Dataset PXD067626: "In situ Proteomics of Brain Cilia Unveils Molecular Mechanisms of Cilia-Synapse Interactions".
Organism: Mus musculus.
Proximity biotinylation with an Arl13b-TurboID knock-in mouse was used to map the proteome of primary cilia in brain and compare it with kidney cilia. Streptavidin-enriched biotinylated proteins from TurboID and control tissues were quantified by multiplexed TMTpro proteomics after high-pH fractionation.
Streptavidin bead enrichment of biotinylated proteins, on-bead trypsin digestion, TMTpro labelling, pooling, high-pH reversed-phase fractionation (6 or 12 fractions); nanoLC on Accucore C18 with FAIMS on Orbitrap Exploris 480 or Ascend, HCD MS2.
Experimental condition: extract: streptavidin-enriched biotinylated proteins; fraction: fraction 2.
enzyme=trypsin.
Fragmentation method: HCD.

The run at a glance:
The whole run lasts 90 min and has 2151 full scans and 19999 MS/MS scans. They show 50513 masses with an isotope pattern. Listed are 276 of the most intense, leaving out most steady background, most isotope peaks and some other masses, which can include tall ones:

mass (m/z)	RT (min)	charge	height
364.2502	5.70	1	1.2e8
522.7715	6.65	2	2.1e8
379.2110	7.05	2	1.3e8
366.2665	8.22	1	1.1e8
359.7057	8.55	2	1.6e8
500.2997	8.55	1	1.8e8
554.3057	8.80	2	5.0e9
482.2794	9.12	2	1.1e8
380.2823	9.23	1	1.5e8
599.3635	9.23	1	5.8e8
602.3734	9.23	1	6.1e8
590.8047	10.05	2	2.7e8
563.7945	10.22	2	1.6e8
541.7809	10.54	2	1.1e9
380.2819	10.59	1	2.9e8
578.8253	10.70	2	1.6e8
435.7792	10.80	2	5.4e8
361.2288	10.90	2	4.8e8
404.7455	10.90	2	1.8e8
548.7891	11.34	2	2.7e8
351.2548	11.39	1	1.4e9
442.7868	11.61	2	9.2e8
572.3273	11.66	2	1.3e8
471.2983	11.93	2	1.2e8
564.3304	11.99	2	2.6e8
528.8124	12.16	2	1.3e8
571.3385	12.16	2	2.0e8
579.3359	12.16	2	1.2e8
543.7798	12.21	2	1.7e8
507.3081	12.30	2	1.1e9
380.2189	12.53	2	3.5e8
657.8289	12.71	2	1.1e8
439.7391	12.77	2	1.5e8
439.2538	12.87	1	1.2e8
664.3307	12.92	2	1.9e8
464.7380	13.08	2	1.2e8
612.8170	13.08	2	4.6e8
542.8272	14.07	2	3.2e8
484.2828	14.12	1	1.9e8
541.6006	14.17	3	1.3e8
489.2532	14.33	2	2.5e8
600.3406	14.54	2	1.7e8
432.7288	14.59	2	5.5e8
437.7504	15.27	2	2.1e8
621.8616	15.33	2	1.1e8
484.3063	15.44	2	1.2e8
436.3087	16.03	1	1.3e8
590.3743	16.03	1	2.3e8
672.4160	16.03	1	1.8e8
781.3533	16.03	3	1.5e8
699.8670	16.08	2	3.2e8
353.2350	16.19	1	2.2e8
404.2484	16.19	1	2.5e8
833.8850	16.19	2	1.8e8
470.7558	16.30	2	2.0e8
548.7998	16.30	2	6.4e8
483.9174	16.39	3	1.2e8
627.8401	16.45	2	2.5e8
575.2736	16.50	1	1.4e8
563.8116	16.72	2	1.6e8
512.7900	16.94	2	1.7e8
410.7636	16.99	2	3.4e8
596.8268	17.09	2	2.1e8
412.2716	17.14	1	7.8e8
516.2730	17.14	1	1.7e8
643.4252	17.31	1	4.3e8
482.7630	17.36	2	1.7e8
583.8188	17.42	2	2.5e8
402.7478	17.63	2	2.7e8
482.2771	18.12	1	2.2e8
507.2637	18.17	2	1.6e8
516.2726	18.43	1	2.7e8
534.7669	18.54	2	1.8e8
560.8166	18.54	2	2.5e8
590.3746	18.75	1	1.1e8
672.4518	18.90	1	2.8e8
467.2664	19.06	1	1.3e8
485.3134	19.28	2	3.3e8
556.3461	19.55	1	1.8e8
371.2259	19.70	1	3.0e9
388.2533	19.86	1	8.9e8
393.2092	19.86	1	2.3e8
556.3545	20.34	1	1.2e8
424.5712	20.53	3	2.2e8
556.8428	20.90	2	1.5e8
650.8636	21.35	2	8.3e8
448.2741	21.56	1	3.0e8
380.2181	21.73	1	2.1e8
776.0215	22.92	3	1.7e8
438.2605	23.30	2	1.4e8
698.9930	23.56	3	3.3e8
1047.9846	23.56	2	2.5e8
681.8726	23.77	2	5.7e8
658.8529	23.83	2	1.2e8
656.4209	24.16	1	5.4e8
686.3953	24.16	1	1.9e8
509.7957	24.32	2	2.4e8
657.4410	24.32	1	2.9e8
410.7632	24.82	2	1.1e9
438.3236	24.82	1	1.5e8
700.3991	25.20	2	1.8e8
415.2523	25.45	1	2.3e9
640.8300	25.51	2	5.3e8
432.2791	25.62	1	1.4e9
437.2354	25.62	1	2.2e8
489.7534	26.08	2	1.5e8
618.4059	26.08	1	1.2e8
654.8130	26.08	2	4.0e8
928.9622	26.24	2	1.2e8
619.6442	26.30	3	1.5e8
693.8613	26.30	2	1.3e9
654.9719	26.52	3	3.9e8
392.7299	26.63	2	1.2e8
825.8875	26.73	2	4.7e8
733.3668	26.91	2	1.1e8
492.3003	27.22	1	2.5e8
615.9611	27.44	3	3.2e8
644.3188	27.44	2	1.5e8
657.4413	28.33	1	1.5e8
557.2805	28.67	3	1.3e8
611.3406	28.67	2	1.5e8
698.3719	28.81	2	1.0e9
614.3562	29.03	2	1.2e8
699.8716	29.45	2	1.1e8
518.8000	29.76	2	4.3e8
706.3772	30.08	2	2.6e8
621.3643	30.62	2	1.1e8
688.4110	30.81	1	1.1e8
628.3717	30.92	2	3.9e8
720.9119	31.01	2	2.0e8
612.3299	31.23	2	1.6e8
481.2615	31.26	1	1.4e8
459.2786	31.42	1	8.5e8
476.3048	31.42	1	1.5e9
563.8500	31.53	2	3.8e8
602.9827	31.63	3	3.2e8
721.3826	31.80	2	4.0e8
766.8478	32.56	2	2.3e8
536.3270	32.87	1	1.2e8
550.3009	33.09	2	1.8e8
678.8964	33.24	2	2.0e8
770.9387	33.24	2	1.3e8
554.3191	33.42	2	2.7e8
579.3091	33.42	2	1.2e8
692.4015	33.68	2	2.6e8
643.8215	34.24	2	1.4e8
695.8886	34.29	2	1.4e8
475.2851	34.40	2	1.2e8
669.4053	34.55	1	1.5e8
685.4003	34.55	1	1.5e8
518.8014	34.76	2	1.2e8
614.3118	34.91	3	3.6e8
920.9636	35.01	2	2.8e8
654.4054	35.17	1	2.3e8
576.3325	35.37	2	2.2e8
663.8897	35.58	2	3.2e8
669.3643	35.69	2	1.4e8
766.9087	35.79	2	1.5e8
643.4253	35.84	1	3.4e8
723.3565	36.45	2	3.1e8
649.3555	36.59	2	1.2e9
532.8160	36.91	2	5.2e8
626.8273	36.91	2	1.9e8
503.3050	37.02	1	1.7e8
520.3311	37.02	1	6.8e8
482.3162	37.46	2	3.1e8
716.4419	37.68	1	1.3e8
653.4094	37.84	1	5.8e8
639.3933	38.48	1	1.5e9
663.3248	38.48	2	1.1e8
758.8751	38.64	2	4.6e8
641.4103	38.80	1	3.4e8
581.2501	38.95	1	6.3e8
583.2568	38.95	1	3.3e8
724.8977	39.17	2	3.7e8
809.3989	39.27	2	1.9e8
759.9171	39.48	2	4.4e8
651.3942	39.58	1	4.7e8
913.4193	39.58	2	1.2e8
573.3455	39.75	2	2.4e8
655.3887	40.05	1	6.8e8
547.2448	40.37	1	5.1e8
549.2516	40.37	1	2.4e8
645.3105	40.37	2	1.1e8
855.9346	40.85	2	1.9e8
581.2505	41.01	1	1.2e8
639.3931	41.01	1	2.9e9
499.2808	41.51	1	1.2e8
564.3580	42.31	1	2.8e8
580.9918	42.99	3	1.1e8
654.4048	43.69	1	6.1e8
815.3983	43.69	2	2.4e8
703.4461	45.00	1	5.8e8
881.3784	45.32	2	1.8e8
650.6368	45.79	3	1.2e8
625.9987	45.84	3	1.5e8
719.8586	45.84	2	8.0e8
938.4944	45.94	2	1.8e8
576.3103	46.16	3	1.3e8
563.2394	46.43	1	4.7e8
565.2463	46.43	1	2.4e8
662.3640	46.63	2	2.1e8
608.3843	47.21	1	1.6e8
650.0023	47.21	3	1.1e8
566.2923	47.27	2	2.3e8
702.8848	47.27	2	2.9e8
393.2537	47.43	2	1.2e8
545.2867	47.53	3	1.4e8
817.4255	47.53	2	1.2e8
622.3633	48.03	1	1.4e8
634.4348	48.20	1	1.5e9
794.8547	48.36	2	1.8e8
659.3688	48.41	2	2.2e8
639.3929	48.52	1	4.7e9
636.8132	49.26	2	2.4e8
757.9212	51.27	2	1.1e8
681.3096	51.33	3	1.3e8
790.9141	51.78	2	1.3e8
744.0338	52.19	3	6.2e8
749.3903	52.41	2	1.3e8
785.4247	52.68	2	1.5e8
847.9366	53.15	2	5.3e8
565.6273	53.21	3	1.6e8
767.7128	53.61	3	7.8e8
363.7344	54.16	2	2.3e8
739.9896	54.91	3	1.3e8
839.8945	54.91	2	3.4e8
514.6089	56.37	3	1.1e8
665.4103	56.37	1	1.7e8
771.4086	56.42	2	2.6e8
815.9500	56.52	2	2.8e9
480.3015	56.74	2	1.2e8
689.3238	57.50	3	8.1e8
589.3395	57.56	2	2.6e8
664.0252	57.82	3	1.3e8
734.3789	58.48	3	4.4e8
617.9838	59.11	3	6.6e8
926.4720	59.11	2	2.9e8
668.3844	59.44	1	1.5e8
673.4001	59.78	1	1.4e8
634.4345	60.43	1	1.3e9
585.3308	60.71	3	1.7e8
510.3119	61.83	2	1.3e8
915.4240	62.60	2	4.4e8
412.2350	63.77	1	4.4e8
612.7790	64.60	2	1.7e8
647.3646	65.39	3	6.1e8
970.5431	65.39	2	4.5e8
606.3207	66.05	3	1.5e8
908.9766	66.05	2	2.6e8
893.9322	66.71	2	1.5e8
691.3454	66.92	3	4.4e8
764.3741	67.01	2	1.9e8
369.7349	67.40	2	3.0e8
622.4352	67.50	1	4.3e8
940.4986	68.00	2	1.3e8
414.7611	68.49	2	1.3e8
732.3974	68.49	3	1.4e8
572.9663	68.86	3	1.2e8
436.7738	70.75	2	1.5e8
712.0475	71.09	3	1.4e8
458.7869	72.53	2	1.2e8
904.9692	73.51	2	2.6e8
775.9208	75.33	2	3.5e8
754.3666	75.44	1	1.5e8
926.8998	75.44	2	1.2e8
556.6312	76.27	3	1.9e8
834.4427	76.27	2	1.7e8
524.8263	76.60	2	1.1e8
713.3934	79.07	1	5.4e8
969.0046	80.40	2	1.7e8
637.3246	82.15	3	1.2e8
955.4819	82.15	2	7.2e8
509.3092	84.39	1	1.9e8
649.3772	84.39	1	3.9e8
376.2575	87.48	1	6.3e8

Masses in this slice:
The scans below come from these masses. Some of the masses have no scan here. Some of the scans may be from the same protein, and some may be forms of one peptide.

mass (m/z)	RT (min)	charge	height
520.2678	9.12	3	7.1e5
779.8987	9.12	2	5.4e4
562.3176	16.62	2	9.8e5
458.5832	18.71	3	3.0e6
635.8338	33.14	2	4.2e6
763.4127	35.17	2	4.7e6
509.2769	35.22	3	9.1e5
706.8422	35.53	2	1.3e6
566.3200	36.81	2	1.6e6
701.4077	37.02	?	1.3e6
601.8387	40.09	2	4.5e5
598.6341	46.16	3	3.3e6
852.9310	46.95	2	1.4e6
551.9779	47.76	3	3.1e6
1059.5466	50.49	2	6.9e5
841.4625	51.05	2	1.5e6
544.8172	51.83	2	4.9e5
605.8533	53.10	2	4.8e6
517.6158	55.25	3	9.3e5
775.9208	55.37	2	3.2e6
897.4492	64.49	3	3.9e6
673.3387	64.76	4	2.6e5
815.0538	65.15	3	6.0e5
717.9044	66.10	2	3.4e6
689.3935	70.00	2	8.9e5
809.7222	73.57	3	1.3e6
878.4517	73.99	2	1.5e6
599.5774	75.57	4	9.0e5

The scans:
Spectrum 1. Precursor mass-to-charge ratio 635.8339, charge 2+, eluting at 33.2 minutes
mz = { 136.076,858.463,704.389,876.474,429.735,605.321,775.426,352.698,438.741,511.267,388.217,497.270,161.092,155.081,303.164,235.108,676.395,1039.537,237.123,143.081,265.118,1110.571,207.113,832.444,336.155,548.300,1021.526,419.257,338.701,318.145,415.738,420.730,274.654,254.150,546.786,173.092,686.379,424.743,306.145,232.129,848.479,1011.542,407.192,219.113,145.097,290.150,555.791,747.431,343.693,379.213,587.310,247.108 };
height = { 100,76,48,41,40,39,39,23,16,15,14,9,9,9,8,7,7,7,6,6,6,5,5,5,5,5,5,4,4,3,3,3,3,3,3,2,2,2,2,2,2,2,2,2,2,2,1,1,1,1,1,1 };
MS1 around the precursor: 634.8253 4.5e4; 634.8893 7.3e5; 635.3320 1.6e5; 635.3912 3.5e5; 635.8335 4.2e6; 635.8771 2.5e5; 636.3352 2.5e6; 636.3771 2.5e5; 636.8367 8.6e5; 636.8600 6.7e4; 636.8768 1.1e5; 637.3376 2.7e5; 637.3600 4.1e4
Peaks accounted for:
mz,ion
136.076,Y immonium
143.081,y2-H2O
145.097,AT-CO internal
155.081,AT-H2O internal
161.092,y2
173.092,AT internal
207.113,YA-CO internal
232.129,y3
235.108,YA internal
237.123,TY-CO internal
247.108,TY-H2O internal
265.118,TY internal
306.145,YAA internal
318.145,ATY-H2O internal
336.155,ATY internal
407.192,ATYA internal
419.257,b1
548.300,b2
587.310,b3-H2O
605.321,b3
676.395,a4
686.379,b4-H2O
704.389,b4
747.431,a5
775.426,b5
848.479,a6
858.463,b6-H2O
876.474,b6
1011.542,a7
1021.526,b7-H2O
1039.537,b7
1110.571,b8
Likeliest peptide: (+304.21)-NEGVATYAAA, 0.99
From: Catenin beta-1 (Ctnnb1, Q02248)

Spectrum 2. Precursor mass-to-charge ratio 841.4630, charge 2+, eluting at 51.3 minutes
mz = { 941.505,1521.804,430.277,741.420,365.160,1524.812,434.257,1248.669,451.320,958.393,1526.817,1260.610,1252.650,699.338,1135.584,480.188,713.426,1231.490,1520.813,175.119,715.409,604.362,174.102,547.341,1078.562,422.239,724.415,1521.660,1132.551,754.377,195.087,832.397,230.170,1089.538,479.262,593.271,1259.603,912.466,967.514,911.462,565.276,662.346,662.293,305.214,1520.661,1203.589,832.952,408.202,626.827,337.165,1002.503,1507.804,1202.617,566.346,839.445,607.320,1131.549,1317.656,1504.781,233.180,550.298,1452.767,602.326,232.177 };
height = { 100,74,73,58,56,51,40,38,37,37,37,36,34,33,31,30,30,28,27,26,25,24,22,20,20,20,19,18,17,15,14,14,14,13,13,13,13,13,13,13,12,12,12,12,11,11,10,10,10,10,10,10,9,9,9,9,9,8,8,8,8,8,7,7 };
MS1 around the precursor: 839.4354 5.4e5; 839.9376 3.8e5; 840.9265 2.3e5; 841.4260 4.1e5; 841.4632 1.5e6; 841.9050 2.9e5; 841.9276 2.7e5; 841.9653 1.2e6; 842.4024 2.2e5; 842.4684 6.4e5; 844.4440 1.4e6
Peaks accounted for:
mz,ion
175.119,y1
305.214,cleaved tag
430.277,y4
434.257,b1
547.341,b2
602.326,y6
604.362,b3
626.827,b9 2+
662.346,b10 2+
713.426,a4
715.409,y7
741.420,b4
832.952,prec-NH3 2+
941.505,y9
967.514,b6
1078.562,y10
1135.584,y11
1248.669,y12
1252.650,b9
1507.804,b12
Likeliest peptide: (+304.21)-ELGHPEIGDAIAR, 0.99
From: Farnesyl pyrophosphate synthase (Fdps, Q920E5)

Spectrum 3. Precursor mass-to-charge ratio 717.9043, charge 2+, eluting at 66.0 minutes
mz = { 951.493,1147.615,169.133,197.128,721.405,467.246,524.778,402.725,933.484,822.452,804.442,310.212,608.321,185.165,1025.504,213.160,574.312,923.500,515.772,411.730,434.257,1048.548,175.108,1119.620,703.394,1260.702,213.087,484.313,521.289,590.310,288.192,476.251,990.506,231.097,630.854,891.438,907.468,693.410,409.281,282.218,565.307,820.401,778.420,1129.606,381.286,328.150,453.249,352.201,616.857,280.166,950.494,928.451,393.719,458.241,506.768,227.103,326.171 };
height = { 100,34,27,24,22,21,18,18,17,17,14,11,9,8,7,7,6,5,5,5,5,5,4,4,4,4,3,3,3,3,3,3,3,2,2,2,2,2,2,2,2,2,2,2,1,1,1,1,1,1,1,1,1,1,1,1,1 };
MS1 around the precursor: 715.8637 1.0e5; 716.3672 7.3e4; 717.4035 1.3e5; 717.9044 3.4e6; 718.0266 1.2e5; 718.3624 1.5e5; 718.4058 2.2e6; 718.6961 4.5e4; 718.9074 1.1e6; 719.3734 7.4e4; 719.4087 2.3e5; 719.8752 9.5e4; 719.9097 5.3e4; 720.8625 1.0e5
Peaks accounted for:
mz,ion
169.133,PV-CO internal
175.108,y2
185.165,VI-CO internal
197.128,PV internal
213.087,TE-H2O internal
213.160,VI internal
227.103,EP internal
231.097,TE internal
288.192,y3
310.212,PVI internal
326.171,EPV internal
328.150,TEP internal
409.281,PVIV internal
434.257,b1
484.313,y5
521.289,b2
590.310,b3-H2O
608.321,b3
693.410,a4
703.394,b4-H2O
721.405,b4
804.442,b5-H2O
822.452,b5
923.500,a6
933.484,b6-H2O
951.493,b6
1048.548,b7
1119.620,a8
1129.606,b8-H2O
1147.615,b8
1260.702,b9
Likeliest peptide: (+304.21)-ESSLTEPVIVG, 0.99
From: Serine/threonine-protein phosphatase 2A 56 kDa regulatory subunit (Ppp2r5d, Q7TNL5)

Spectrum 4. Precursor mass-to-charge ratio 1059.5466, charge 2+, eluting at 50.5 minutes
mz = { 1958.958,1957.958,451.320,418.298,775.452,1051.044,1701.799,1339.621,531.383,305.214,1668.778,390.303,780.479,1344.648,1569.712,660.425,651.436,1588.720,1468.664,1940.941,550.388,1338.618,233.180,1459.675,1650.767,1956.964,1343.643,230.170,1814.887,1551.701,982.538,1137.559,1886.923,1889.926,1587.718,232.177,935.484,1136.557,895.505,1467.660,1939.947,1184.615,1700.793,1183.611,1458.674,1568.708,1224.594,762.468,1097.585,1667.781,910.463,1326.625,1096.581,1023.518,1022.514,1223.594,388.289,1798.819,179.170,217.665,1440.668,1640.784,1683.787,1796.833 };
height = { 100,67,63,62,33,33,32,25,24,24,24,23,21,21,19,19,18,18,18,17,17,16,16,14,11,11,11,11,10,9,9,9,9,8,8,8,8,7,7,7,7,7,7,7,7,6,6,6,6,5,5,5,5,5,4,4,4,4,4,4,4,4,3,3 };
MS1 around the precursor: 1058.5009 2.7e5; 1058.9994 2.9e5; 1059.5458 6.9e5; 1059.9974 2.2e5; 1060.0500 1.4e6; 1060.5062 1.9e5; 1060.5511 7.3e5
Peaks accounted for:
mz,ion
305.214,cleaved tag
390.303,a1
418.298,b1
451.320,y1
531.383,b2
550.388,y2
651.436,y3
660.425,b3
762.468,y4-H2O
775.452,b4
780.479,y4
895.505,y5
935.484,b5
982.538,y6
1022.514,b6
1023.518,b6 M+1
1051.044,prec-NH3 2+
1096.581,y7
1097.585,y7 M+1
1136.557,b7
1137.559,b7 M+1
1183.611,y8
1184.615,y8 M+1
1223.594,b8
1224.594,b8 M+1
1326.625,y9-NH3
1338.618,b9
1339.621,b9 M+1
1343.643,y9
1440.668,y10-H2O
1458.674,y10
1467.660,b10
1568.708,b11
1569.712,y11-H2O
1587.718,y11
1667.781,b12
1700.793,y12
Likeliest peptide: (+304.21)-IIEDC(+57.02)SNSDETVK(+304.21), 0.99
From: Ubiquitin carboxyl-terminal hydrolase 9X (Usp9x, P70398)

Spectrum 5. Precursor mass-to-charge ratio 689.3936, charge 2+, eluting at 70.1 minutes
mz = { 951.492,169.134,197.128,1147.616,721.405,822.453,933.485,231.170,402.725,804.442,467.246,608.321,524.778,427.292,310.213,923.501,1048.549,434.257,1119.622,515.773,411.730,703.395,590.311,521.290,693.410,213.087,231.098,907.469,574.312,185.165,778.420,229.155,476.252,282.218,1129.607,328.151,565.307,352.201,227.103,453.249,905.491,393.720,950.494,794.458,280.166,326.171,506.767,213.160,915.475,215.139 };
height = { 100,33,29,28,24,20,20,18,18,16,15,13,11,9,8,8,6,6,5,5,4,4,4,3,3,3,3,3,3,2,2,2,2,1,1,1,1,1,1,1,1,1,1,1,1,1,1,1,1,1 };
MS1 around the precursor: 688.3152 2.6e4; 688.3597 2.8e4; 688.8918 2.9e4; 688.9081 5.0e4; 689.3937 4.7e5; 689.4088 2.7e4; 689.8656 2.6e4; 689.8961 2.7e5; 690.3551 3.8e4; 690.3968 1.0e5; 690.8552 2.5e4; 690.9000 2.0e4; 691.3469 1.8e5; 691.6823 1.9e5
Against scan 3, this peptide measures about 57.02 Da lighter. Shared peaks include that scan's b1, b2, b3, b4, b5, b6, b7 and b8. Moved by the same mass: scan 3's y3 to 231.170 (y2 here), y5 to 427.292 (y4 here).
Peaks accounted for:
mz,ion
169.134,PV-CO internal
197.128,PV internal
213.087,TE-H2O internal
213.160,y2-H2O
215.139,LT internal
227.103,EP internal
231.098,TE internal
231.170,y2
310.213,PVI internal
326.171,EPV internal
328.151,TEP internal
427.292,y4
434.257,b1
521.290,b2
590.311,b3-H2O
608.321,b3
693.410,a4
703.395,b4-H2O
721.405,b4
794.458,a5
804.442,b5-H2O
822.453,b5
923.501,a6
933.485,b6-H2O
951.492,b6
1048.549,b7
1119.622,a8
1129.607,b8-H2O
1147.616,b8
Likeliest peptide: (+304.21)-ESSLTEPVIV, 0.99
From: Serine/threonine-protein phosphatase 2A 56 kDa regulatory subunit (Ppp2r5d, Q7TNL5)

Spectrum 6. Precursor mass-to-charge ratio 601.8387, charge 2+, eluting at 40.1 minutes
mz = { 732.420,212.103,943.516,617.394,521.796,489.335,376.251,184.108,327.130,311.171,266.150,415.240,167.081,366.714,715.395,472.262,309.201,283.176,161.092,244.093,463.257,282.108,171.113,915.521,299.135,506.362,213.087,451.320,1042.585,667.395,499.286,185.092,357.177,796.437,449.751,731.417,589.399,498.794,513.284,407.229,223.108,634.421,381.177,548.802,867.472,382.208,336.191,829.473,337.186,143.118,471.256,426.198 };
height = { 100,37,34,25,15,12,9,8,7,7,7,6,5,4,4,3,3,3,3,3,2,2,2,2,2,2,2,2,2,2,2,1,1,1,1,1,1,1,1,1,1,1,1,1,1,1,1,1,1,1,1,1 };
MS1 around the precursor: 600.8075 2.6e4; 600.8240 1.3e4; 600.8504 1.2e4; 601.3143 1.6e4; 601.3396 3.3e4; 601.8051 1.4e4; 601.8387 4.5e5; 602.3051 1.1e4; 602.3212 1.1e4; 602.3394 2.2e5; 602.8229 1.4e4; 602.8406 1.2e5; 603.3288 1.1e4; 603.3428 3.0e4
Peaks accounted for:
mz,ion
143.118,VA-CO internal
161.092,y2
171.113,VA internal
184.108,PN-CO internal
185.092,DP-CO internal
212.103,PN internal
213.087,DP internal
244.093,QD internal
311.171,PNV internal
327.130,DPN internal
357.177,y4-NH3
376.251,b1
382.208,PNVA internal
426.198,DPNV internal
471.256,y5
489.335,b2
589.399,a3
617.394,b3
715.395,b4-NH3
732.420,b4
829.473,b5
915.521,a6
943.516,b6
1042.585,b7
Likeliest peptide: (+304.21)-ALQDPNVAA, 0.99
From: Ornithine aminotransferase, mitochondrial (Oat, P29758)

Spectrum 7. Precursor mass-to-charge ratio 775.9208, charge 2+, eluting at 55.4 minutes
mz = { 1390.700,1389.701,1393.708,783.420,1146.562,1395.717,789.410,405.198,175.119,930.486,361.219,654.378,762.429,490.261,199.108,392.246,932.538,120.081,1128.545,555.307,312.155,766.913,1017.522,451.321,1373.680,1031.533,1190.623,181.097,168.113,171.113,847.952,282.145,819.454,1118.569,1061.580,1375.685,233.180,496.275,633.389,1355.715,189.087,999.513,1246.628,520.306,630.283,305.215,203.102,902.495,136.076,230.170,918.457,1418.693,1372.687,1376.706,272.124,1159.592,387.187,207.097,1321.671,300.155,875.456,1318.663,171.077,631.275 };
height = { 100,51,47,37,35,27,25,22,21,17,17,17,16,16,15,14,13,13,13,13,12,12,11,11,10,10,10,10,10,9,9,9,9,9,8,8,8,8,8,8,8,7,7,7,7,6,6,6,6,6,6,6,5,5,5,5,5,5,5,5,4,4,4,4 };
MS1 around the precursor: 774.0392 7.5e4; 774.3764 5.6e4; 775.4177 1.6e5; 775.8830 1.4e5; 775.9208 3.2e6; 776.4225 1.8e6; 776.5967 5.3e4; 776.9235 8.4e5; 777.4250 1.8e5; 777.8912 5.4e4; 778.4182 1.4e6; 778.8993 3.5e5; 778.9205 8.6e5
Peaks accounted for:
mz,ion
175.119,y1
282.145,LEG-H2O internal
300.155,LEG internal
305.215,cleaved tag
361.219,y3
392.246,b1
490.261,y4
520.306,b2
633.389,b3
762.429,b4
766.913,prec-H2O 2+
789.410,y7
819.454,b5
918.457,y8
932.538,b6
1031.533,y9
1061.580,b7
1159.592,y10
1190.623,b8
Likeliest peptide: (+304.21)-SQLEGLEESVR, 0.99
From: Plexin-B2 (Plxnb2, B2RXS4)

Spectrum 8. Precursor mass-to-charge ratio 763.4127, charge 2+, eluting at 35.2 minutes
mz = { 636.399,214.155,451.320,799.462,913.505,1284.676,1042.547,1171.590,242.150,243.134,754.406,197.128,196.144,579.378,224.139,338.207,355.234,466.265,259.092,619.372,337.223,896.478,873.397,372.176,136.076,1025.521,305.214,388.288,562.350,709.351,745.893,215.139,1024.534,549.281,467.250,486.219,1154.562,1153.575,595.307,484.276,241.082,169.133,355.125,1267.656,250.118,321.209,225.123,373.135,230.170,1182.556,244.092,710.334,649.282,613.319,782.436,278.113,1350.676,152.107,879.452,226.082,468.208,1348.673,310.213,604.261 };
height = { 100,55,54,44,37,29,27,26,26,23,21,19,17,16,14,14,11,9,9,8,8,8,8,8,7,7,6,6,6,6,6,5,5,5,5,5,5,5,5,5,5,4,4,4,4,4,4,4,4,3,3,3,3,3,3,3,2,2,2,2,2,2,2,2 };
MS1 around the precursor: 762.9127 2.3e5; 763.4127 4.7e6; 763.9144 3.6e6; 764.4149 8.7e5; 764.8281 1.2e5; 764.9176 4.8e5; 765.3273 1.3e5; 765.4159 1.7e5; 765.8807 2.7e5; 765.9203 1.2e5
Peaks accounted for:
mz,ion
136.076,Y immonium
214.155,a2
215.139,LE-CO internal
224.139,b2-H2O
225.123,b2-NH3
226.082,EN-H2O internal
241.082,EE-H2O internal
242.150,b2
243.134,LE internal
244.092,EN internal
250.118,NY-CO internal
259.092,EE internal
278.113,NY internal
305.214,cleaved tag
337.223,b3-H2O
338.207,b3-NH3
355.125,EEN-H2O internal
355.234,b3
372.176,LEE internal
373.135,EEN internal
451.320,y1
466.265,b4-H2O
467.250,b4-NH3
484.276,b4
486.219,LEEN internal
562.350,y2-NH3
579.378,y2
595.307,b5-H2O
613.319,b5
619.372,y3-NH3
636.399,y3
709.351,b6-H2O
710.334,b6-NH3
754.406,prec-H2O 2+
782.436,y4-NH3
799.462,y4
873.397,b7-NH3
896.478,y5-NH3
913.505,y5
1024.534,y6-H2O
1025.521,y6-NH3
1042.547,y6
1153.575,y7-H2O
1154.562,y7-NH3
1171.590,y7
1267.656,y8-NH3
1284.676,y8
Likeliest peptide: QILEENYGQK(+304.21), 0.99
From: Farnesyl pyrophosphate synthase (Fdps, Q920E5)

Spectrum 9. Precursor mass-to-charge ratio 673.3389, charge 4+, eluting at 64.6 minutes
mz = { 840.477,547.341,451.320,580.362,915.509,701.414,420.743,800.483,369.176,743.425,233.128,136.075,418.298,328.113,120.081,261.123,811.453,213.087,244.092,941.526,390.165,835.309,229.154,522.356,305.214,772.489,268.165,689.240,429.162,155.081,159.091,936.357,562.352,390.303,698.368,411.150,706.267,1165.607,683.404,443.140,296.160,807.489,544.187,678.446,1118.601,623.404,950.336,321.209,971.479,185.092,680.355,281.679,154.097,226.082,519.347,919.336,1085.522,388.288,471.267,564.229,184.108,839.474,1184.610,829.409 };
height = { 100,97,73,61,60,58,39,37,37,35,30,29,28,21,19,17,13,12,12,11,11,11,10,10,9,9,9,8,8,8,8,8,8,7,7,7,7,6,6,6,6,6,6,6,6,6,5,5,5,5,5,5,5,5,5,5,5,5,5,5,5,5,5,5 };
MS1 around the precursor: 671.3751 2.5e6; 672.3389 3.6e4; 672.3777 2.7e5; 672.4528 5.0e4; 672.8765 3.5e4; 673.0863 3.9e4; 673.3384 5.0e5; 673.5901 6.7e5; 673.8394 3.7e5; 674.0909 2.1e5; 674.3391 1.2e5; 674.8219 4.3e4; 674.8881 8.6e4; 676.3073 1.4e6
Peaks accounted for:
mz,ion
136.075,Y immonium
155.081,PG internal
185.092,DP-CO internal
213.087,DP internal
226.082,NE-H2O internal
233.128,PY-CO internal
244.092,NE internal
261.123,PY internal
281.679,y2-H2O 2+
305.214,cleaved tag
328.113,DPD internal
369.176,PGVD internal
390.165,PYE internal
390.303,a1
418.298,b1
420.743,y4 2+
429.162,PDDT internal
443.140,DPDD internal
451.320,y1
471.267,y5 2+
519.347,a2
547.341,b2
562.352,y2-H2O
580.362,y2
683.404,b4-H2O
701.414,b4
706.267,PDDTYN internal
743.425,y3
772.489,a5
800.483,b5
840.477,y4
915.509,b6
941.526,y5
1184.610,y7
Likeliest peptide: (+304.21)-IEPGVDPDDTYNETPYEK(+304.21), 0.99
From: Aminopeptidase B (Rnpep, Q8VCT3)

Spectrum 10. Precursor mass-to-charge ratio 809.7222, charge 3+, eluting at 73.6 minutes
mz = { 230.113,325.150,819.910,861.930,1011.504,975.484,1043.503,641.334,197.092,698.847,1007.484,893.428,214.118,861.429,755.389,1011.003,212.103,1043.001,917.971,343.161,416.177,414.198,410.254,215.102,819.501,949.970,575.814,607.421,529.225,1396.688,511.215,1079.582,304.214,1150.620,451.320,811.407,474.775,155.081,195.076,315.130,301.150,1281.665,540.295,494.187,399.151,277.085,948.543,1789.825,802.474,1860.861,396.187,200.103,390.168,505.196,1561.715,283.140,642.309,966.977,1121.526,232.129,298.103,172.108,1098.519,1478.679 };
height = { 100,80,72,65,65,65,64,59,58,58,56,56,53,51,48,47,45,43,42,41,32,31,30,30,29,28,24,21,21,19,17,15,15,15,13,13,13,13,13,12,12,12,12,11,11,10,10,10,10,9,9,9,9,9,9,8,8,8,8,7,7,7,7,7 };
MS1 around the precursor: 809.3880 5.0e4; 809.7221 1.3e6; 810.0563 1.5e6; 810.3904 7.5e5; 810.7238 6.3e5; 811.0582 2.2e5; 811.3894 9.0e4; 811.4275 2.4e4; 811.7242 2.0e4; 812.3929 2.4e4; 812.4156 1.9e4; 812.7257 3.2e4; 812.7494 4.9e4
Peaks accounted for:
mz,ion
172.108,QA-CO internal
197.092,b2-H2O
200.103,QA internal
212.103,TQ-H2O internal
215.102,b2
230.113,TQ internal
277.085,M(+15.99)E internal
283.140,TQA-H2O internal
301.150,TQA internal
304.214,y2 2+
315.130,QAD internal
325.150,b3-H2O
343.161,b3
390.168,LM(+15.99)E internal
396.187,b4-H2O
410.254,y4 2+
414.198,b4
416.177,TQAD internal
451.320,y1
474.775,y5 2+
505.196,DLM(+15.99)E internal
511.215,b5-H2O
529.225,b5
540.295,y6 2+
575.814,y7 2+
607.421,y2
641.334,y8 2+
642.309,b6
698.847,y9 2+
755.389,y10 2+
802.474,y4-NH3
819.501,y4
819.910,y11 2+
861.429,y12-CH4SO 2+
861.930,y12-CH4SO 2+ M+1
893.428,y12 2+
917.971,y13-CH4SO 2+
948.543,y5
949.970,y13 2+
975.484,y14-CH4SO 2+
1007.484,y14 2+
1011.003,y15-CH4SO 2+
1011.504,y15-CH4SO 2+ M+1
1043.001,y15 2+
1043.503,y15 2+ M+1
1079.582,y6
1098.519,y16-NH3 2+
1150.620,y7
1281.665,y8
1396.688,y9
Likeliest peptide: (+42.01)-ATQADLM(+15.99)ELDMAMEPDRK(+304.21), 0.99
From: Catenin beta-1 (Ctnnb1, Q02248)

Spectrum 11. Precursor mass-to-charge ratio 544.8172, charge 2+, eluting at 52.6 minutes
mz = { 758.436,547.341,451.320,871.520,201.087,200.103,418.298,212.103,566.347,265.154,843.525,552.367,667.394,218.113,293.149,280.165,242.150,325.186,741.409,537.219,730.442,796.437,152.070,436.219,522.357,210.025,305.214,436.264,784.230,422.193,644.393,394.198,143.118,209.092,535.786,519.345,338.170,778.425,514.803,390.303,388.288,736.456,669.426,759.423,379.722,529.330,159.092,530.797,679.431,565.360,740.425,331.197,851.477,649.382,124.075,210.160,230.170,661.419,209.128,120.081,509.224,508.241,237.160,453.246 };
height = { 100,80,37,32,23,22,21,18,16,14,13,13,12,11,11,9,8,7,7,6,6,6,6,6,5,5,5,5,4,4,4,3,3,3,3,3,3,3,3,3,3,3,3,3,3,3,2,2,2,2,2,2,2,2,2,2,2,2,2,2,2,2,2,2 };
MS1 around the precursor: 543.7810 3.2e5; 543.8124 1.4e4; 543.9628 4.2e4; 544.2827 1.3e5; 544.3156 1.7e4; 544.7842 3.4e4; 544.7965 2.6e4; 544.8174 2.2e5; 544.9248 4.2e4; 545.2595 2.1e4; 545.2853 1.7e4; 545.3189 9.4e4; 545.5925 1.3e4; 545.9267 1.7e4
Peaks accounted for:
mz,ion
200.103,y2-H2O
201.087,y2-NH3
212.103,PN internal
218.113,y2
242.150,LQ internal
305.214,cleaved tag
325.186,PNL internal
331.197,y3
390.303,a1
418.298,b1
453.246,PNLQ internal
519.345,a2
529.330,b2-H2O
547.341,b2
644.393,b3
730.442,a4
740.425,b4-H2O
741.409,b4-NH3
758.436,b4
843.525,a5
871.520,b5
Likeliest peptide: (+304.21)-LEPNLQA, 0.95
From: AP-2 complex subunit alpha-2 (Ap2a2, P17427)

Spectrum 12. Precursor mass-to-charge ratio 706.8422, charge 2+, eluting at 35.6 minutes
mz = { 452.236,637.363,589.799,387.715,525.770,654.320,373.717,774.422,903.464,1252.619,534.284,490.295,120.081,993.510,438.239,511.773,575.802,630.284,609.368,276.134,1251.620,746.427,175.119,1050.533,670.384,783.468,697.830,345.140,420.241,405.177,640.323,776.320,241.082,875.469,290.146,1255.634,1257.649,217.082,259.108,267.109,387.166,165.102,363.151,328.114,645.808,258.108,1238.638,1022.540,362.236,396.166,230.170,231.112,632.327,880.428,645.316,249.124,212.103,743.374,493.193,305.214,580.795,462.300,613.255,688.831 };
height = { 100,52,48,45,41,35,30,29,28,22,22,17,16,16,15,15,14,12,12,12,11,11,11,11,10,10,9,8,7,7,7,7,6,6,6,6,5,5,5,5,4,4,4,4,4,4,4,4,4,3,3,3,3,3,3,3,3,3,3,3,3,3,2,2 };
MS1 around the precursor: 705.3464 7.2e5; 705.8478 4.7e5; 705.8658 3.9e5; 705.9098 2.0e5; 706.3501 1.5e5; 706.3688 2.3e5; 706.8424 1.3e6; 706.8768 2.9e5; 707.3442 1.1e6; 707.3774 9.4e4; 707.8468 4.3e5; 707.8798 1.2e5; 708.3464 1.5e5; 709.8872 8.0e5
Peaks accounted for:
mz,ion
120.081,F immonium
217.082,y2-H2O
258.108,QE internal
267.109,HE internal
276.134,QF internal
305.214,cleaved tag
345.140,y3-H2O
362.236,b1
363.151,y3
387.166,EFQ-H2O internal
387.715,b4 2+
405.177,EFQ internal
452.236,b5 2+
462.300,a2
490.295,b2
493.193,y4-NH3
525.770,b6 2+
580.795,b7-H2O 2+
589.799,b7 2+
609.368,a3
637.363,b3
645.316,b8-H2O 2+
645.808,b8-NH3 2+
654.320,b8 2+
697.830,prec-H2O 2+
746.427,a4
774.422,b4
776.320,y6
875.469,a5
903.464,b5
1022.540,a6
1050.533,b6
Likeliest peptide: (+304.21)-GQFHEFQES, 0.99
From: Ras-related protein Rab-5A (Rab5a, Q9CQD1)

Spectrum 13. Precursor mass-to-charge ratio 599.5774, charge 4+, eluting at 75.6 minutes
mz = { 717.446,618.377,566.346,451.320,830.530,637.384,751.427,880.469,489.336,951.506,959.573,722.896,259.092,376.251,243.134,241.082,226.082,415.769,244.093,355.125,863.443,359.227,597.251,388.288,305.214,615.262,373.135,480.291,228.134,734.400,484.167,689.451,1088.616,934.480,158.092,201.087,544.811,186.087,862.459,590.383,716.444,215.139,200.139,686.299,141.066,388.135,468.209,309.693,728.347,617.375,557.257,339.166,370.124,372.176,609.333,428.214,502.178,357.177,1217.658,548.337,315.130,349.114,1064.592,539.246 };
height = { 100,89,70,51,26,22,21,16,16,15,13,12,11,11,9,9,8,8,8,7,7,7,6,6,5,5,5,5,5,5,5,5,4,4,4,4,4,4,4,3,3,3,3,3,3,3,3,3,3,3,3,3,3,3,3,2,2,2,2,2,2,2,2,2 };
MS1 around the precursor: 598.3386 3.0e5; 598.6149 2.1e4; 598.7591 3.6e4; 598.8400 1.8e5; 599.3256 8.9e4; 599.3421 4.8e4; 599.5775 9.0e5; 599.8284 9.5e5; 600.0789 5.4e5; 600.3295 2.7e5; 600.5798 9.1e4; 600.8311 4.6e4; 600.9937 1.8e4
Peaks accounted for:
mz,ion
158.092,NA-CO internal
186.087,NA internal
200.139,NL-CO internal
201.087,AE internal
215.139,LE-CO internal
226.082,EN-H2O internal
228.134,NL internal
241.082,EE-H2O internal
243.134,LE internal
244.093,EN internal
259.092,EE internal
305.214,cleaved tag
315.130,AEN internal
339.166,ENL-H2O internal
355.125,EEN-H2O internal
357.177,ENL internal
370.124,EEE-H2O internal
372.176,LEE internal
373.135,EEN internal
376.251,b1
388.135,EEE internal
428.214,ENLA internal
451.320,y1
489.336,b2
502.178,EEEN internal
548.337,y2-H2O
566.346,y2
590.383,a3
618.377,b3
637.384,y3
689.451,a4
717.446,b4
734.400,y4-NH3
751.427,y4
830.530,b5
862.459,y5-H2O
863.443,y5-NH3
880.469,y5
934.480,y6-NH3
951.506,y6
959.573,b6
1064.592,y7
1088.616,b7
1217.658,b8
Likeliest peptide: (+304.21)-ALEVLEEENLAENADK(+304.21), 0.99
From: Ornithine aminotransferase, mitochondrial (Oat, P29758)

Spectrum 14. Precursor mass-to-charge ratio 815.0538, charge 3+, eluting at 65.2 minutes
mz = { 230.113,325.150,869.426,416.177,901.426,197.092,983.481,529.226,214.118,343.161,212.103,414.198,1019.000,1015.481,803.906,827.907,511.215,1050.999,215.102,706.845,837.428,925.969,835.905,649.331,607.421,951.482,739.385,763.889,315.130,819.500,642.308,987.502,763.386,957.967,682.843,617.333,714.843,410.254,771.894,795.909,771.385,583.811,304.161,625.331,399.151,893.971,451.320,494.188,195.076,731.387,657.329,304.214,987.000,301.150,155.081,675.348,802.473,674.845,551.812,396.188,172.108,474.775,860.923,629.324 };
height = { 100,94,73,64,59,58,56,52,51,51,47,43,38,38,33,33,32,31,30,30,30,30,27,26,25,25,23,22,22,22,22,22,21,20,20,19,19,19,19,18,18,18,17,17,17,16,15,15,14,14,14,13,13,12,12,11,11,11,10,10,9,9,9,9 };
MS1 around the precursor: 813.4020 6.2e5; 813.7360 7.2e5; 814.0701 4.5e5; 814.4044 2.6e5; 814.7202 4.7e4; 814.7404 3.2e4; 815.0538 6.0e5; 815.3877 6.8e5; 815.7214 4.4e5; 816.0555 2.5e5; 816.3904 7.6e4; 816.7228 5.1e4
Against scan 10, this peptide measures about 15.99 Da heavier. The peaks in common include scan 10's b5, b6, y1, y2, y2 2+, y4, y4 2+ and y5 2+. Moved by the same mass, divided by the ion's charge: that scan's y7 2+ to 583.811, y8 2+ to 649.331, y9 2+ to 706.845, y10 2+ to 763.386, y11 2+ to 827.907.
Peaks accounted for:
mz,ion
197.092,b2-H2O
212.103,TQ-H2O internal
215.102,b2
230.113,TQ internal
301.150,TQA internal
304.214,y2 2+
315.130,QAD internal
325.150,b3-H2O
343.161,b3
396.188,b4-H2O
410.254,y4 2+
414.198,b4
416.177,TQAD internal
451.320,y1
474.775,y5 2+
511.215,b5-H2O
529.226,b5
551.812,y7-CH4SO 2+
583.811,y7 2+
607.421,y2
617.333,y8-CH4SO 2+
642.308,b6
649.331,y8 2+
674.845,y9-CH4SO 2+
675.348,y9-CH4SO 2+ M+1
706.845,y9 2+
731.387,y10-CH4SO 2+
763.386,y10 2+
763.889,y10 2+ M+1
795.909,y11-CH4SO 2+
802.473,y4-NH3
819.500,y4
827.907,y11 2+
869.426,y12-CH4SO 2+
901.426,y12 2+
925.969,y13-CH4SO 2+
957.967,y13 2+
983.481,y14-CH4SO 2+
1015.481,y14 2+
1019.000,y15-CH4SO 2+
1050.999,y15 2+
Likeliest peptide: (+42.01)-ATQADLM(+15.99)ELDMAM(+15.99)EPDRK(+304.21), 0.80; else (+42.01)-ATQADLMELDM(+15.99)AM(+15.99)EPDRK(+304.21), 0.10
From: Catenin beta-1 (Ctnnb1, Q02248)

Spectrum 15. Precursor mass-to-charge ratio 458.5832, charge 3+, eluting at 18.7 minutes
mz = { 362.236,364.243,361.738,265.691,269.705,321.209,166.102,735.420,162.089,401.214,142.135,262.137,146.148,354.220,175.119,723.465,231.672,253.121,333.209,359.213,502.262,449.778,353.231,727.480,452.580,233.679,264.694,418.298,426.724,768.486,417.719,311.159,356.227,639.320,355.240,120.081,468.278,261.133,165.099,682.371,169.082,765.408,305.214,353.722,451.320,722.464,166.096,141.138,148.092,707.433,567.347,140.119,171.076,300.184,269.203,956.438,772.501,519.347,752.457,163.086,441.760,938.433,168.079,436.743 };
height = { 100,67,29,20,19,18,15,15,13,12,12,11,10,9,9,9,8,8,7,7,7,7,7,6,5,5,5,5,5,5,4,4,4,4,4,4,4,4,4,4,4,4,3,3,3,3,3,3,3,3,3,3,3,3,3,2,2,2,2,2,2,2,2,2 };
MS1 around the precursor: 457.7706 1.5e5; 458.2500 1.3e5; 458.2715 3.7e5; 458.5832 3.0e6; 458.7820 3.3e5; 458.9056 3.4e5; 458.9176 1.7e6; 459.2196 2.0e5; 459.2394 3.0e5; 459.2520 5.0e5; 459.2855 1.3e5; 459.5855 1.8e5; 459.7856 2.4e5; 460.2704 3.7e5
Peaks accounted for:
mz,ion
175.119,y1
305.214,cleaved tag
311.159,y5-H2O 2+
401.214,y3
418.298,b1
436.743,b5 2+
452.580,prec-H2O 3+
502.262,y4
519.347,b2
639.320,y5
735.420,b4
938.433,y8-H2O
956.438,y8
Likeliest peptide: (+304.21)-LTTDHTPER, 0.90
From: Protein phosphatase Mn(2+)-dependent 1K (Ppm1k, Q8BXN7)

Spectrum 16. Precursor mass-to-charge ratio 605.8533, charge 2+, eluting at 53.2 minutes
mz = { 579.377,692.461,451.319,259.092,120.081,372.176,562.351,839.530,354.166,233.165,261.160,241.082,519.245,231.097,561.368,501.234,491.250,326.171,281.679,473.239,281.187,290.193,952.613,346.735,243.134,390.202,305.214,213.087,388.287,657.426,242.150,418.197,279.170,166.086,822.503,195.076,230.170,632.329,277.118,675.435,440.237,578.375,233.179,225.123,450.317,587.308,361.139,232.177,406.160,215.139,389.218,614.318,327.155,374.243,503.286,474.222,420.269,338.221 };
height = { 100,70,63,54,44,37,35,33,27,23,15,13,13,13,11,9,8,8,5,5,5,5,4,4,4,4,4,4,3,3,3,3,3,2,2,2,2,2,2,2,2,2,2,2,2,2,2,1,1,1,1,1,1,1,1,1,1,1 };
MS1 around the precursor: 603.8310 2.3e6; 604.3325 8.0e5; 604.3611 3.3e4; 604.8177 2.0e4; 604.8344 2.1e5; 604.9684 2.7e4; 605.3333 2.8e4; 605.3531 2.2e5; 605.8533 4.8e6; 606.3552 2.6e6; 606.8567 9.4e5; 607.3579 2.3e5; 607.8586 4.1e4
Peaks accounted for:
mz,ion
120.081,F immonium
215.139,EL-CO internal
225.123,EL-H2O internal
231.097,a2
233.165,LF-CO internal
241.082,b2-H2O
242.150,IQ internal
243.134,EL internal
259.092,b2
261.160,LF internal
305.214,cleaved tag
354.166,b3-H2O
372.176,b3
374.243,LFI internal
389.218,FIQ internal
390.202,ELF internal
420.269,y4 2+
451.319,y1
491.250,a4
501.234,b4-H2O
503.286,ELFI internal
519.245,b4
561.368,y2-H2O
562.351,y2-NH3
579.377,y2
614.318,b5-H2O
632.329,b5
675.435,y3-NH3
692.461,y3
822.503,y4-NH3
839.530,y4
952.613,y5
Likeliest peptide: EELFIQK(+304.21), 0.99
From: Serine/threonine-protein phosphatase 2A 56 kDa regulatory subunit (Ppp2r5d, Q7TNL5)

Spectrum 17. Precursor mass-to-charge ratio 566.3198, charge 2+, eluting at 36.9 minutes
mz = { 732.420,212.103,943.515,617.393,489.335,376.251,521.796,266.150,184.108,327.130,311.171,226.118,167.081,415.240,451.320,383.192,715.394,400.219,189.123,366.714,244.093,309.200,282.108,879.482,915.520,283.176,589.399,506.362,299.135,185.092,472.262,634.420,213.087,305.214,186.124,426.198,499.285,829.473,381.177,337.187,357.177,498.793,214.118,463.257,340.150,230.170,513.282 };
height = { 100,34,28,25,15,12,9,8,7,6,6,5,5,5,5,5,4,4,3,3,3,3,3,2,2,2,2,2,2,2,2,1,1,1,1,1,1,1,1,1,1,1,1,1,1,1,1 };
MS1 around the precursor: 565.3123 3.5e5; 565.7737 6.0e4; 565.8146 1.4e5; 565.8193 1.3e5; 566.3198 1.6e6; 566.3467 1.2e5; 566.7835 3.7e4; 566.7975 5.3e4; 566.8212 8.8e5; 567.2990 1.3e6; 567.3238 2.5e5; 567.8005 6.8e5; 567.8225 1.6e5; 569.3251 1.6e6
Relative to scan 6, this peptide measures about 71.04 Da lighter. Shared peaks include scan 6's b1, b2, b3, b4, b5 and b6. Shifted by that mass: scan 6's y5 to 400.219 (y4 here).
Peaks accounted for:
mz,ion
184.108,PN-CO internal
185.092,DP-CO internal
186.124,NV-CO internal
189.123,y2
212.103,PN internal
213.087,DP internal
214.118,NV internal
244.093,QD internal
305.214,cleaved tag
311.171,PNV internal
327.130,DPN internal
357.177,LQD internal
376.251,b1
383.192,y4-NH3
400.219,y4
426.198,DPNV internal
489.335,b2
589.399,a3
617.393,b3
715.394,b4-NH3
732.420,b4
829.473,b5
915.520,a6
943.515,b6
Likeliest peptide: (+304.21)-ALQDPNVA, 0.99
From: Ornithine aminotransferase, mitochondrial (Oat, P29758)

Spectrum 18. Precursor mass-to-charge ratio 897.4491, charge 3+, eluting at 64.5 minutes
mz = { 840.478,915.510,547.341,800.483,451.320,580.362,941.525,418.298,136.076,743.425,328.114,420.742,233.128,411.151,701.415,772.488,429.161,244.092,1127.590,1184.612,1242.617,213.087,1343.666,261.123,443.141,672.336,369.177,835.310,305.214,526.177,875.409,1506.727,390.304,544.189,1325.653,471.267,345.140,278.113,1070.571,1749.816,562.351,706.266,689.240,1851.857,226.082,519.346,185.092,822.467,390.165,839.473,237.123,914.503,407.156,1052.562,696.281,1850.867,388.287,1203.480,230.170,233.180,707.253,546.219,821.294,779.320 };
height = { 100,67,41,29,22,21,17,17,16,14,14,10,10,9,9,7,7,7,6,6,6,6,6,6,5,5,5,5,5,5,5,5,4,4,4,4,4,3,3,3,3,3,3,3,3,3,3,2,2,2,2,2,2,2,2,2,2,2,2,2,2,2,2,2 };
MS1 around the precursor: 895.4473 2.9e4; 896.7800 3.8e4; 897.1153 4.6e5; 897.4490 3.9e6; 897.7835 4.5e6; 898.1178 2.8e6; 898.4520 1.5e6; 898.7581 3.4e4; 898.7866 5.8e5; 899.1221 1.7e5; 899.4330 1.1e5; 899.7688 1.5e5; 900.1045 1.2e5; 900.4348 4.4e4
Same neutral mass as scan 9, at another charge and at about the same time. Shared peaks include scan 9's y1, y2, y3, y4, y4 2+, y5, y5 2+ and y7.
Peaks accounted for:
mz,ion
136.076,Y immonium
185.092,DP-CO internal
213.087,DP internal
226.082,NE-H2O internal
233.128,PY-CO internal
244.092,NE internal
261.123,PY internal
278.113,YN internal
305.214,cleaved tag
328.114,DPD internal
345.140,NET internal
369.177,PGVD internal
390.165,PYE internal
390.304,a1
407.156,YNE internal
418.298,b1
420.742,y4 2+
429.161,PDDT internal
443.141,DPDD internal
451.320,y1
471.267,y5 2+
519.346,a2
547.341,b2
562.351,y2-H2O
580.362,y2
701.415,b4
706.266,PDDTYN internal
743.425,y3
772.488,a5
800.483,b5
822.467,y4-H2O
840.478,y4
915.510,b6
941.525,y5
1052.562,y6-H2O
1070.571,y6
1127.590,b8
1184.612,y7
1242.617,b9
1325.653,b10-H2O
1343.666,b10
1506.727,b11
1749.816,b13
1850.867,b14
1851.857,b14 M+1
Likeliest peptide: (+304.21)-IEPGVDPDDTYNETPYEK(+304.21), 0.99
From: Aminopeptidase B (Rnpep, Q8VCT3)

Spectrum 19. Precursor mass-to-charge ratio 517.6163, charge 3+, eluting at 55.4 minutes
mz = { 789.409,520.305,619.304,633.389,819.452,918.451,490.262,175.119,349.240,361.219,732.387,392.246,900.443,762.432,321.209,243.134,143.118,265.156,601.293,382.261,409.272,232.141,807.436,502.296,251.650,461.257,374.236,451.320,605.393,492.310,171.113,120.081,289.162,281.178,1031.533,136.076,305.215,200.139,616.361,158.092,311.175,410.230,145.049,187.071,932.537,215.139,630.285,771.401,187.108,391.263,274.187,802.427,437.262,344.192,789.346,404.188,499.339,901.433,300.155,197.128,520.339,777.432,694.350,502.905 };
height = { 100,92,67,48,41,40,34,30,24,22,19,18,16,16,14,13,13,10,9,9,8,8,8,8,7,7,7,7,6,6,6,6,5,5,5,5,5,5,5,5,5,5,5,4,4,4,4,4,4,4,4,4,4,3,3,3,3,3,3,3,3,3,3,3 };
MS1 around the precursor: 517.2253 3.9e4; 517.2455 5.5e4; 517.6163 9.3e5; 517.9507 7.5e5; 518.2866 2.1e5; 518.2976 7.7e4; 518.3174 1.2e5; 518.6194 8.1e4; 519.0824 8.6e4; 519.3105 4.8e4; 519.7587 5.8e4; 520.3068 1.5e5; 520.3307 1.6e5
Same neutral mass as scan 7, in a different charge state and at about the same time. Recurring here: that scan's b5, b6, y1, y3, y4, y7, y8 and y9.
Peaks accounted for:
mz,ion
143.118,GL-CO internal
158.092,y1-NH3
171.113,GL internal
175.119,y1
187.071,EG internal
187.108,SV internal
215.139,LE-CO internal
243.134,LE internal
274.187,y2
300.155,LEG internal
305.215,cleaved tag
344.192,y3-NH3
361.219,y3
392.246,b1
490.262,y4
492.310,a2
502.296,b2-H2O
520.305,b2
601.293,y5-H2O
605.393,a3
616.361,b3-NH3
619.304,y5
633.389,b3
732.387,y6
762.432,b4
771.401,y7-H2O
789.409,y7
802.427,b5-NH3
819.452,b5
900.443,y8-H2O
901.433,y8-NH3
918.451,y8
932.537,b6
1031.533,y9
Likeliest peptide: (+304.21)-SQLEGLEESVR, 0.99
From: Plexin-B2 (Plxnb2, B2RXS4)

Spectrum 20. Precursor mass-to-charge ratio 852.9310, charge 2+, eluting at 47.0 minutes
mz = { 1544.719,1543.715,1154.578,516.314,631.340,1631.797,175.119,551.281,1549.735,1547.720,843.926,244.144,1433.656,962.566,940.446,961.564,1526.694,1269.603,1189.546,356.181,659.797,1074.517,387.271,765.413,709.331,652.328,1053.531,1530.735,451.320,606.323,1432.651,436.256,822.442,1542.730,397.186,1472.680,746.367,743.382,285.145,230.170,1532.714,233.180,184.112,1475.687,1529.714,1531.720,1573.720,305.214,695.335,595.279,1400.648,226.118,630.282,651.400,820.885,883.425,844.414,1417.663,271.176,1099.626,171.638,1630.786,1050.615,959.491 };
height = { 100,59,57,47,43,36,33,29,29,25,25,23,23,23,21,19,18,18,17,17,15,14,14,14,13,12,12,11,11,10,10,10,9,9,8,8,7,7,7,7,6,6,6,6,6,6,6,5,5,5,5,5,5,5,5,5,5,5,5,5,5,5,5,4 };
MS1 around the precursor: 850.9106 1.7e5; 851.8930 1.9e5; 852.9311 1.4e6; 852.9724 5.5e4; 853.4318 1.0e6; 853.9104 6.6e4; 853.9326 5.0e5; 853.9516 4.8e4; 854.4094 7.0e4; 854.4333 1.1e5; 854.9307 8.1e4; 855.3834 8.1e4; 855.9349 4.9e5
Peaks accounted for:
mz,ion
175.119,y1
271.176,y2-NH3
305.214,cleaved tag
387.271,y3
436.256,b1
516.314,y4
551.281,b2
595.279,b8 2+
631.340,y5
652.328,b3
659.797,b9 2+
709.331,b10 2+
746.367,y6
765.413,b4
822.442,b5
843.926,prec-H2O 2+
844.414,prec-NH3 2+
883.425,y7
940.446,y8
959.491,b6
1053.531,y9
1074.517,b7
1154.578,y10
1189.546,b8
1269.603,y11
1417.663,b10
1530.735,b11
Likeliest peptide: (+304.21)-MDTIGHDDEVIR, 0.99
From: Ubiquitin carboxyl-terminal hydrolase 9X (Usp9x, P70398)

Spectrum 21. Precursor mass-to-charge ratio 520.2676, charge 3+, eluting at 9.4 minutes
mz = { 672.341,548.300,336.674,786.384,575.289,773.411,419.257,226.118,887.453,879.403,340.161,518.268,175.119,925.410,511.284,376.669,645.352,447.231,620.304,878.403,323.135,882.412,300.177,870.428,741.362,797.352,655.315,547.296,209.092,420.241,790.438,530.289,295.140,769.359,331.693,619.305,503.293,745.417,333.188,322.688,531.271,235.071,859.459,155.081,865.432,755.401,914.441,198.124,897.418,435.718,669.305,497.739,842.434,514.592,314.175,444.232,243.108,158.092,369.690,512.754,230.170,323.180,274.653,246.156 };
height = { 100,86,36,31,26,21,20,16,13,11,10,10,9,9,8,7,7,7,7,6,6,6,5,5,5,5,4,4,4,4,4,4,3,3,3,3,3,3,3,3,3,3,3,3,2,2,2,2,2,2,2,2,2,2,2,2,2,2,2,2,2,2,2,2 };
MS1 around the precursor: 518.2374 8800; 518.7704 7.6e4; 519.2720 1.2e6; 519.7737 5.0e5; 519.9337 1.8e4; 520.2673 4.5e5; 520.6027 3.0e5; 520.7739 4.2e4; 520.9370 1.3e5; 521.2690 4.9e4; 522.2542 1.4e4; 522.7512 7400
Peaks accounted for:
mz,ion
155.081,PG internal
158.092,y1-NH3
175.119,y1
198.124,PQ-CO internal
226.118,PQ internal
243.108,QN internal
246.156,y2
333.188,y3
336.674,y7 2+
340.161,PQN internal
419.257,b1
447.231,y4
497.739,y10-NH3 2+
514.592,prec-NH3 3+
518.268,y5
530.289,b2-H2O
531.271,b2-NH3
548.300,b2
575.289,y6
645.352,b3
655.315,y7-NH3
672.341,y7
745.417,a4
755.401,b4-H2O
769.359,y8-NH3
773.411,b4
786.384,y8
859.459,a5
870.428,b5-NH3
887.453,b5
897.418,y9-NH3
914.441,y9
Likeliest peptide: (+304.21)-NEPQNPGANSAR, 0.99
From: Ras-related protein Rab-5A (Rab5a, Q9CQD1)

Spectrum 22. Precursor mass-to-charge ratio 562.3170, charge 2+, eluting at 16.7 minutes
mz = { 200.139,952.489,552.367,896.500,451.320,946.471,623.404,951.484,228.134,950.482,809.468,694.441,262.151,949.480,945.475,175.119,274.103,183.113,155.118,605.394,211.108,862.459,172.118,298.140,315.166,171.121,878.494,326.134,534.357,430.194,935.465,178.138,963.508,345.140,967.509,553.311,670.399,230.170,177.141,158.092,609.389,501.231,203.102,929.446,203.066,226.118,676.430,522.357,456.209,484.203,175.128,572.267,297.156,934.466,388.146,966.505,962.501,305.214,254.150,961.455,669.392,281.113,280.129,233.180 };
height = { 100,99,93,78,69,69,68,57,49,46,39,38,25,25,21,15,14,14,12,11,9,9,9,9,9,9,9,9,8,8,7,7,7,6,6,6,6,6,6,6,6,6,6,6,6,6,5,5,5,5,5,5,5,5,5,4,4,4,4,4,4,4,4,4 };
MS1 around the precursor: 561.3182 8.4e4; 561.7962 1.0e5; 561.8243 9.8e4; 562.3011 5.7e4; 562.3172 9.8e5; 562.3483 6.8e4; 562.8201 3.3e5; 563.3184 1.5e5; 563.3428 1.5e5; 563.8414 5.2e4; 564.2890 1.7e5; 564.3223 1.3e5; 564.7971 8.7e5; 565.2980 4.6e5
Peaks accounted for:
mz,ion
200.139,a2
203.066,SD internal
211.108,b2-NH3
228.134,b2
274.103,SDA internal
297.156,b3-H2O
298.140,b3-NH3
305.214,cleaved tag
315.166,b3
345.140,SDAA internal
430.194,b4
451.320,y1
484.203,b5-NH3
501.231,b5
534.357,y2-H2O
552.367,y2
553.311,prec-H2O 2+
572.267,b6
605.394,y3-H2O
623.404,y3
676.430,y4-H2O
694.441,y4
809.468,y5
878.494,y6-H2O
896.500,y6
Likeliest peptide: NLSDAATK(+304.21), 0.99
From: Catenin beta-1 (Ctnnb1, Q02248)

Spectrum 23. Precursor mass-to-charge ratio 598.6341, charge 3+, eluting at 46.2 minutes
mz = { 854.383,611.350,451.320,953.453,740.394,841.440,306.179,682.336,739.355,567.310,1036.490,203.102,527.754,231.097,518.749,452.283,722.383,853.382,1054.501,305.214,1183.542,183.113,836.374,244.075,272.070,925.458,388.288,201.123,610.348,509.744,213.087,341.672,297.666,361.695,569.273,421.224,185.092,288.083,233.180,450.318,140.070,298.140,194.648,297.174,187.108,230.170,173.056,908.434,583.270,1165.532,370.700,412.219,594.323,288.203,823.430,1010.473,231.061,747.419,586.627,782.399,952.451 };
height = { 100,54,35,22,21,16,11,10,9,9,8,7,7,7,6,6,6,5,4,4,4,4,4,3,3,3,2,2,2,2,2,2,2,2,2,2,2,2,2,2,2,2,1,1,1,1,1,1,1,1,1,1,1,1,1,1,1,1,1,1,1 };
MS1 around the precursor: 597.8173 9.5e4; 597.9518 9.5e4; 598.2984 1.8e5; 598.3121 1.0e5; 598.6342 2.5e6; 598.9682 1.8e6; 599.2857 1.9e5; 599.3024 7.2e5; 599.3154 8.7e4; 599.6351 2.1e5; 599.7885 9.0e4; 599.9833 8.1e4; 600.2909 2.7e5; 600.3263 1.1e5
Peaks accounted for:
mz,ion
173.056,DG internal
183.113,VT-H2O internal
201.123,VT internal
203.102,TE-CO internal
213.087,TE-H2O internal
231.061,DD internal
231.097,TE internal
288.083,DDG internal
297.666,y2-NH3 2+
305.214,cleaved tag
306.179,y2 2+
361.695,y3-H2O 2+
370.700,y3 2+
412.219,y4-H2O 2+
421.224,y4 2+
451.320,y1
452.283,b1
567.310,b2
594.323,y2-NH3
611.350,y2
682.336,b3
722.383,y3-H2O
739.355,b4
740.394,y3
823.430,y4-H2O
836.374,b5-H2O
841.440,y4
854.383,b5
925.458,a6
953.453,b6
1036.490,b7-H2O
1054.501,b7
1165.532,b8-H2O
1183.542,b8
Likeliest peptide: (+304.21)-FDDGDVTEC(+57.02)K(+304.21), 0.99
From: Ubiquitin carboxyl-terminal hydrolase 9X (Usp9x, P70398) (or a close relative)

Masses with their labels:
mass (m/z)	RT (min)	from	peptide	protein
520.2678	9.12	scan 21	(+304.21)-NEPQNPGANSAR	Rab5a
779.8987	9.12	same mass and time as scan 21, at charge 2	(+304.21)-NEPQNPGANSAR	Rab5a
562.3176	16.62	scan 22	NLSDAATK(+304.21)	Ctnnb1
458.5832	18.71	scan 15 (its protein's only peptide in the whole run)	(+304.21)-LTTDHTPER	Ppm1k (rests on one peptide)
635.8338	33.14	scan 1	(+304.21)-NEGVATYAAA	Ctnnb1
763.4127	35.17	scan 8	QILEENYGQK(+304.21)	Fdps
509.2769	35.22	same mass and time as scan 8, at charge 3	QILEENYGQK(+304.21)	Fdps
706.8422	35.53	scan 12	(+304.21)-GQFHEFQES	Rab5a
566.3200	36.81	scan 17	(+304.21)-ALQDPNVA	Oat
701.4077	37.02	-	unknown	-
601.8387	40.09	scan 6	(+304.21)-ALQDPNVAA	Oat
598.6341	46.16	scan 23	(+304.21)-FDDGDVTEC(+57.02)K(+304.21)	Usp9x (or a close relative)
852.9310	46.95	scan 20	(+304.21)-MDTIGHDDEVIR	Usp9x
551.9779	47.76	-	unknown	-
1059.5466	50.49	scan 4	(+304.21)-IIEDC(+57.02)SNSDETVK(+304.21)	Usp9x
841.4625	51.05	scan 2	(+304.21)-ELGHPEIGDAIAR	Fdps
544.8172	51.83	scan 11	(+304.21)-LEPNLQA	Ap2a2
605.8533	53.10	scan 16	EELFIQK(+304.21)	Ppp2r5d
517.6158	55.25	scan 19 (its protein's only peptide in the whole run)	(+304.21)-SQLEGLEESVR	Plxnb2 (rests on one peptide)
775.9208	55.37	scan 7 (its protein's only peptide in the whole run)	(+304.21)-SQLEGLEESVR	Plxnb2 (rests on one peptide)
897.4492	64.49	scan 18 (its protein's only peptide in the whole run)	(+304.21)-IEPGVDPDDTYNETPYEK(+304.21)	Rnpep (rests on one peptide)
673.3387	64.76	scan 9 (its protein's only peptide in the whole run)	(+304.21)-IEPGVDPDDTYNETPYEK(+304.21)	Rnpep (rests on one peptide)
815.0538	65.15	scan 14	(+42.01)-ATQADLM(+15.99)ELDMAM(+15.99)EPDRK(+304.21) (site uncertain)	Ctnnb1
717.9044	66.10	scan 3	(+304.21)-ESSLTEPVIVG	Ppp2r5d
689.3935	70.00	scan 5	(+304.21)-ESSLTEPVIV	Ppp2r5d
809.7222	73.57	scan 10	(+42.01)-ATQADLM(+15.99)ELDMAMEPDRK(+304.21)	Ctnnb1
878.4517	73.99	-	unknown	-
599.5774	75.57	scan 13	(+304.21)-ALEVLEEENLAENADK(+304.21)	Oat

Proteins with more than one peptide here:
- Scans 1, 10, 14 and 22: 3 peptides of Catenin beta-1 (Ctnnb1, Q02248). These scans cover residues 2-19, 387-394 and 648-657 of its 781 residues.
- Scans 2 and 8: 2 peptides of Farnesyl pyrophosphate synthase (Fdps, Q920E5). These scans cover residues 32-44 and 284-293 of its 353 residues.
- Scans 3, 5 and 16: 3 peptides of Serine/threonine-protein phosphatase 2A 56 kDa regulatory subunit (Ppp2r5d, Q7TNL5). These scans cover residues 108-114 and 347-357 of its 595 residues.
- Scans 4, 20 and 23: 3 peptides of Ubiquitin carboxyl-terminal hydrolase 9X (Usp9x, P70398). These scans cover residues 1900-1909, 1956-1967 and 2289-2301 of its 2559 residues. 1 of the peptides could also come from a close relative.
- Scans 6, 13 and 17: 3 peptides of Ornithine aminotransferase, mitochondrial (Oat, P29758). These scans cover residues 218-226 and 336-351 of its 439 residues.
- Scans 12 and 21: 2 peptides of Ras-related protein Rab-5A (Rab5a, Q9CQD1). These scans cover residues 43-51 and 184-195 of its 215 residues.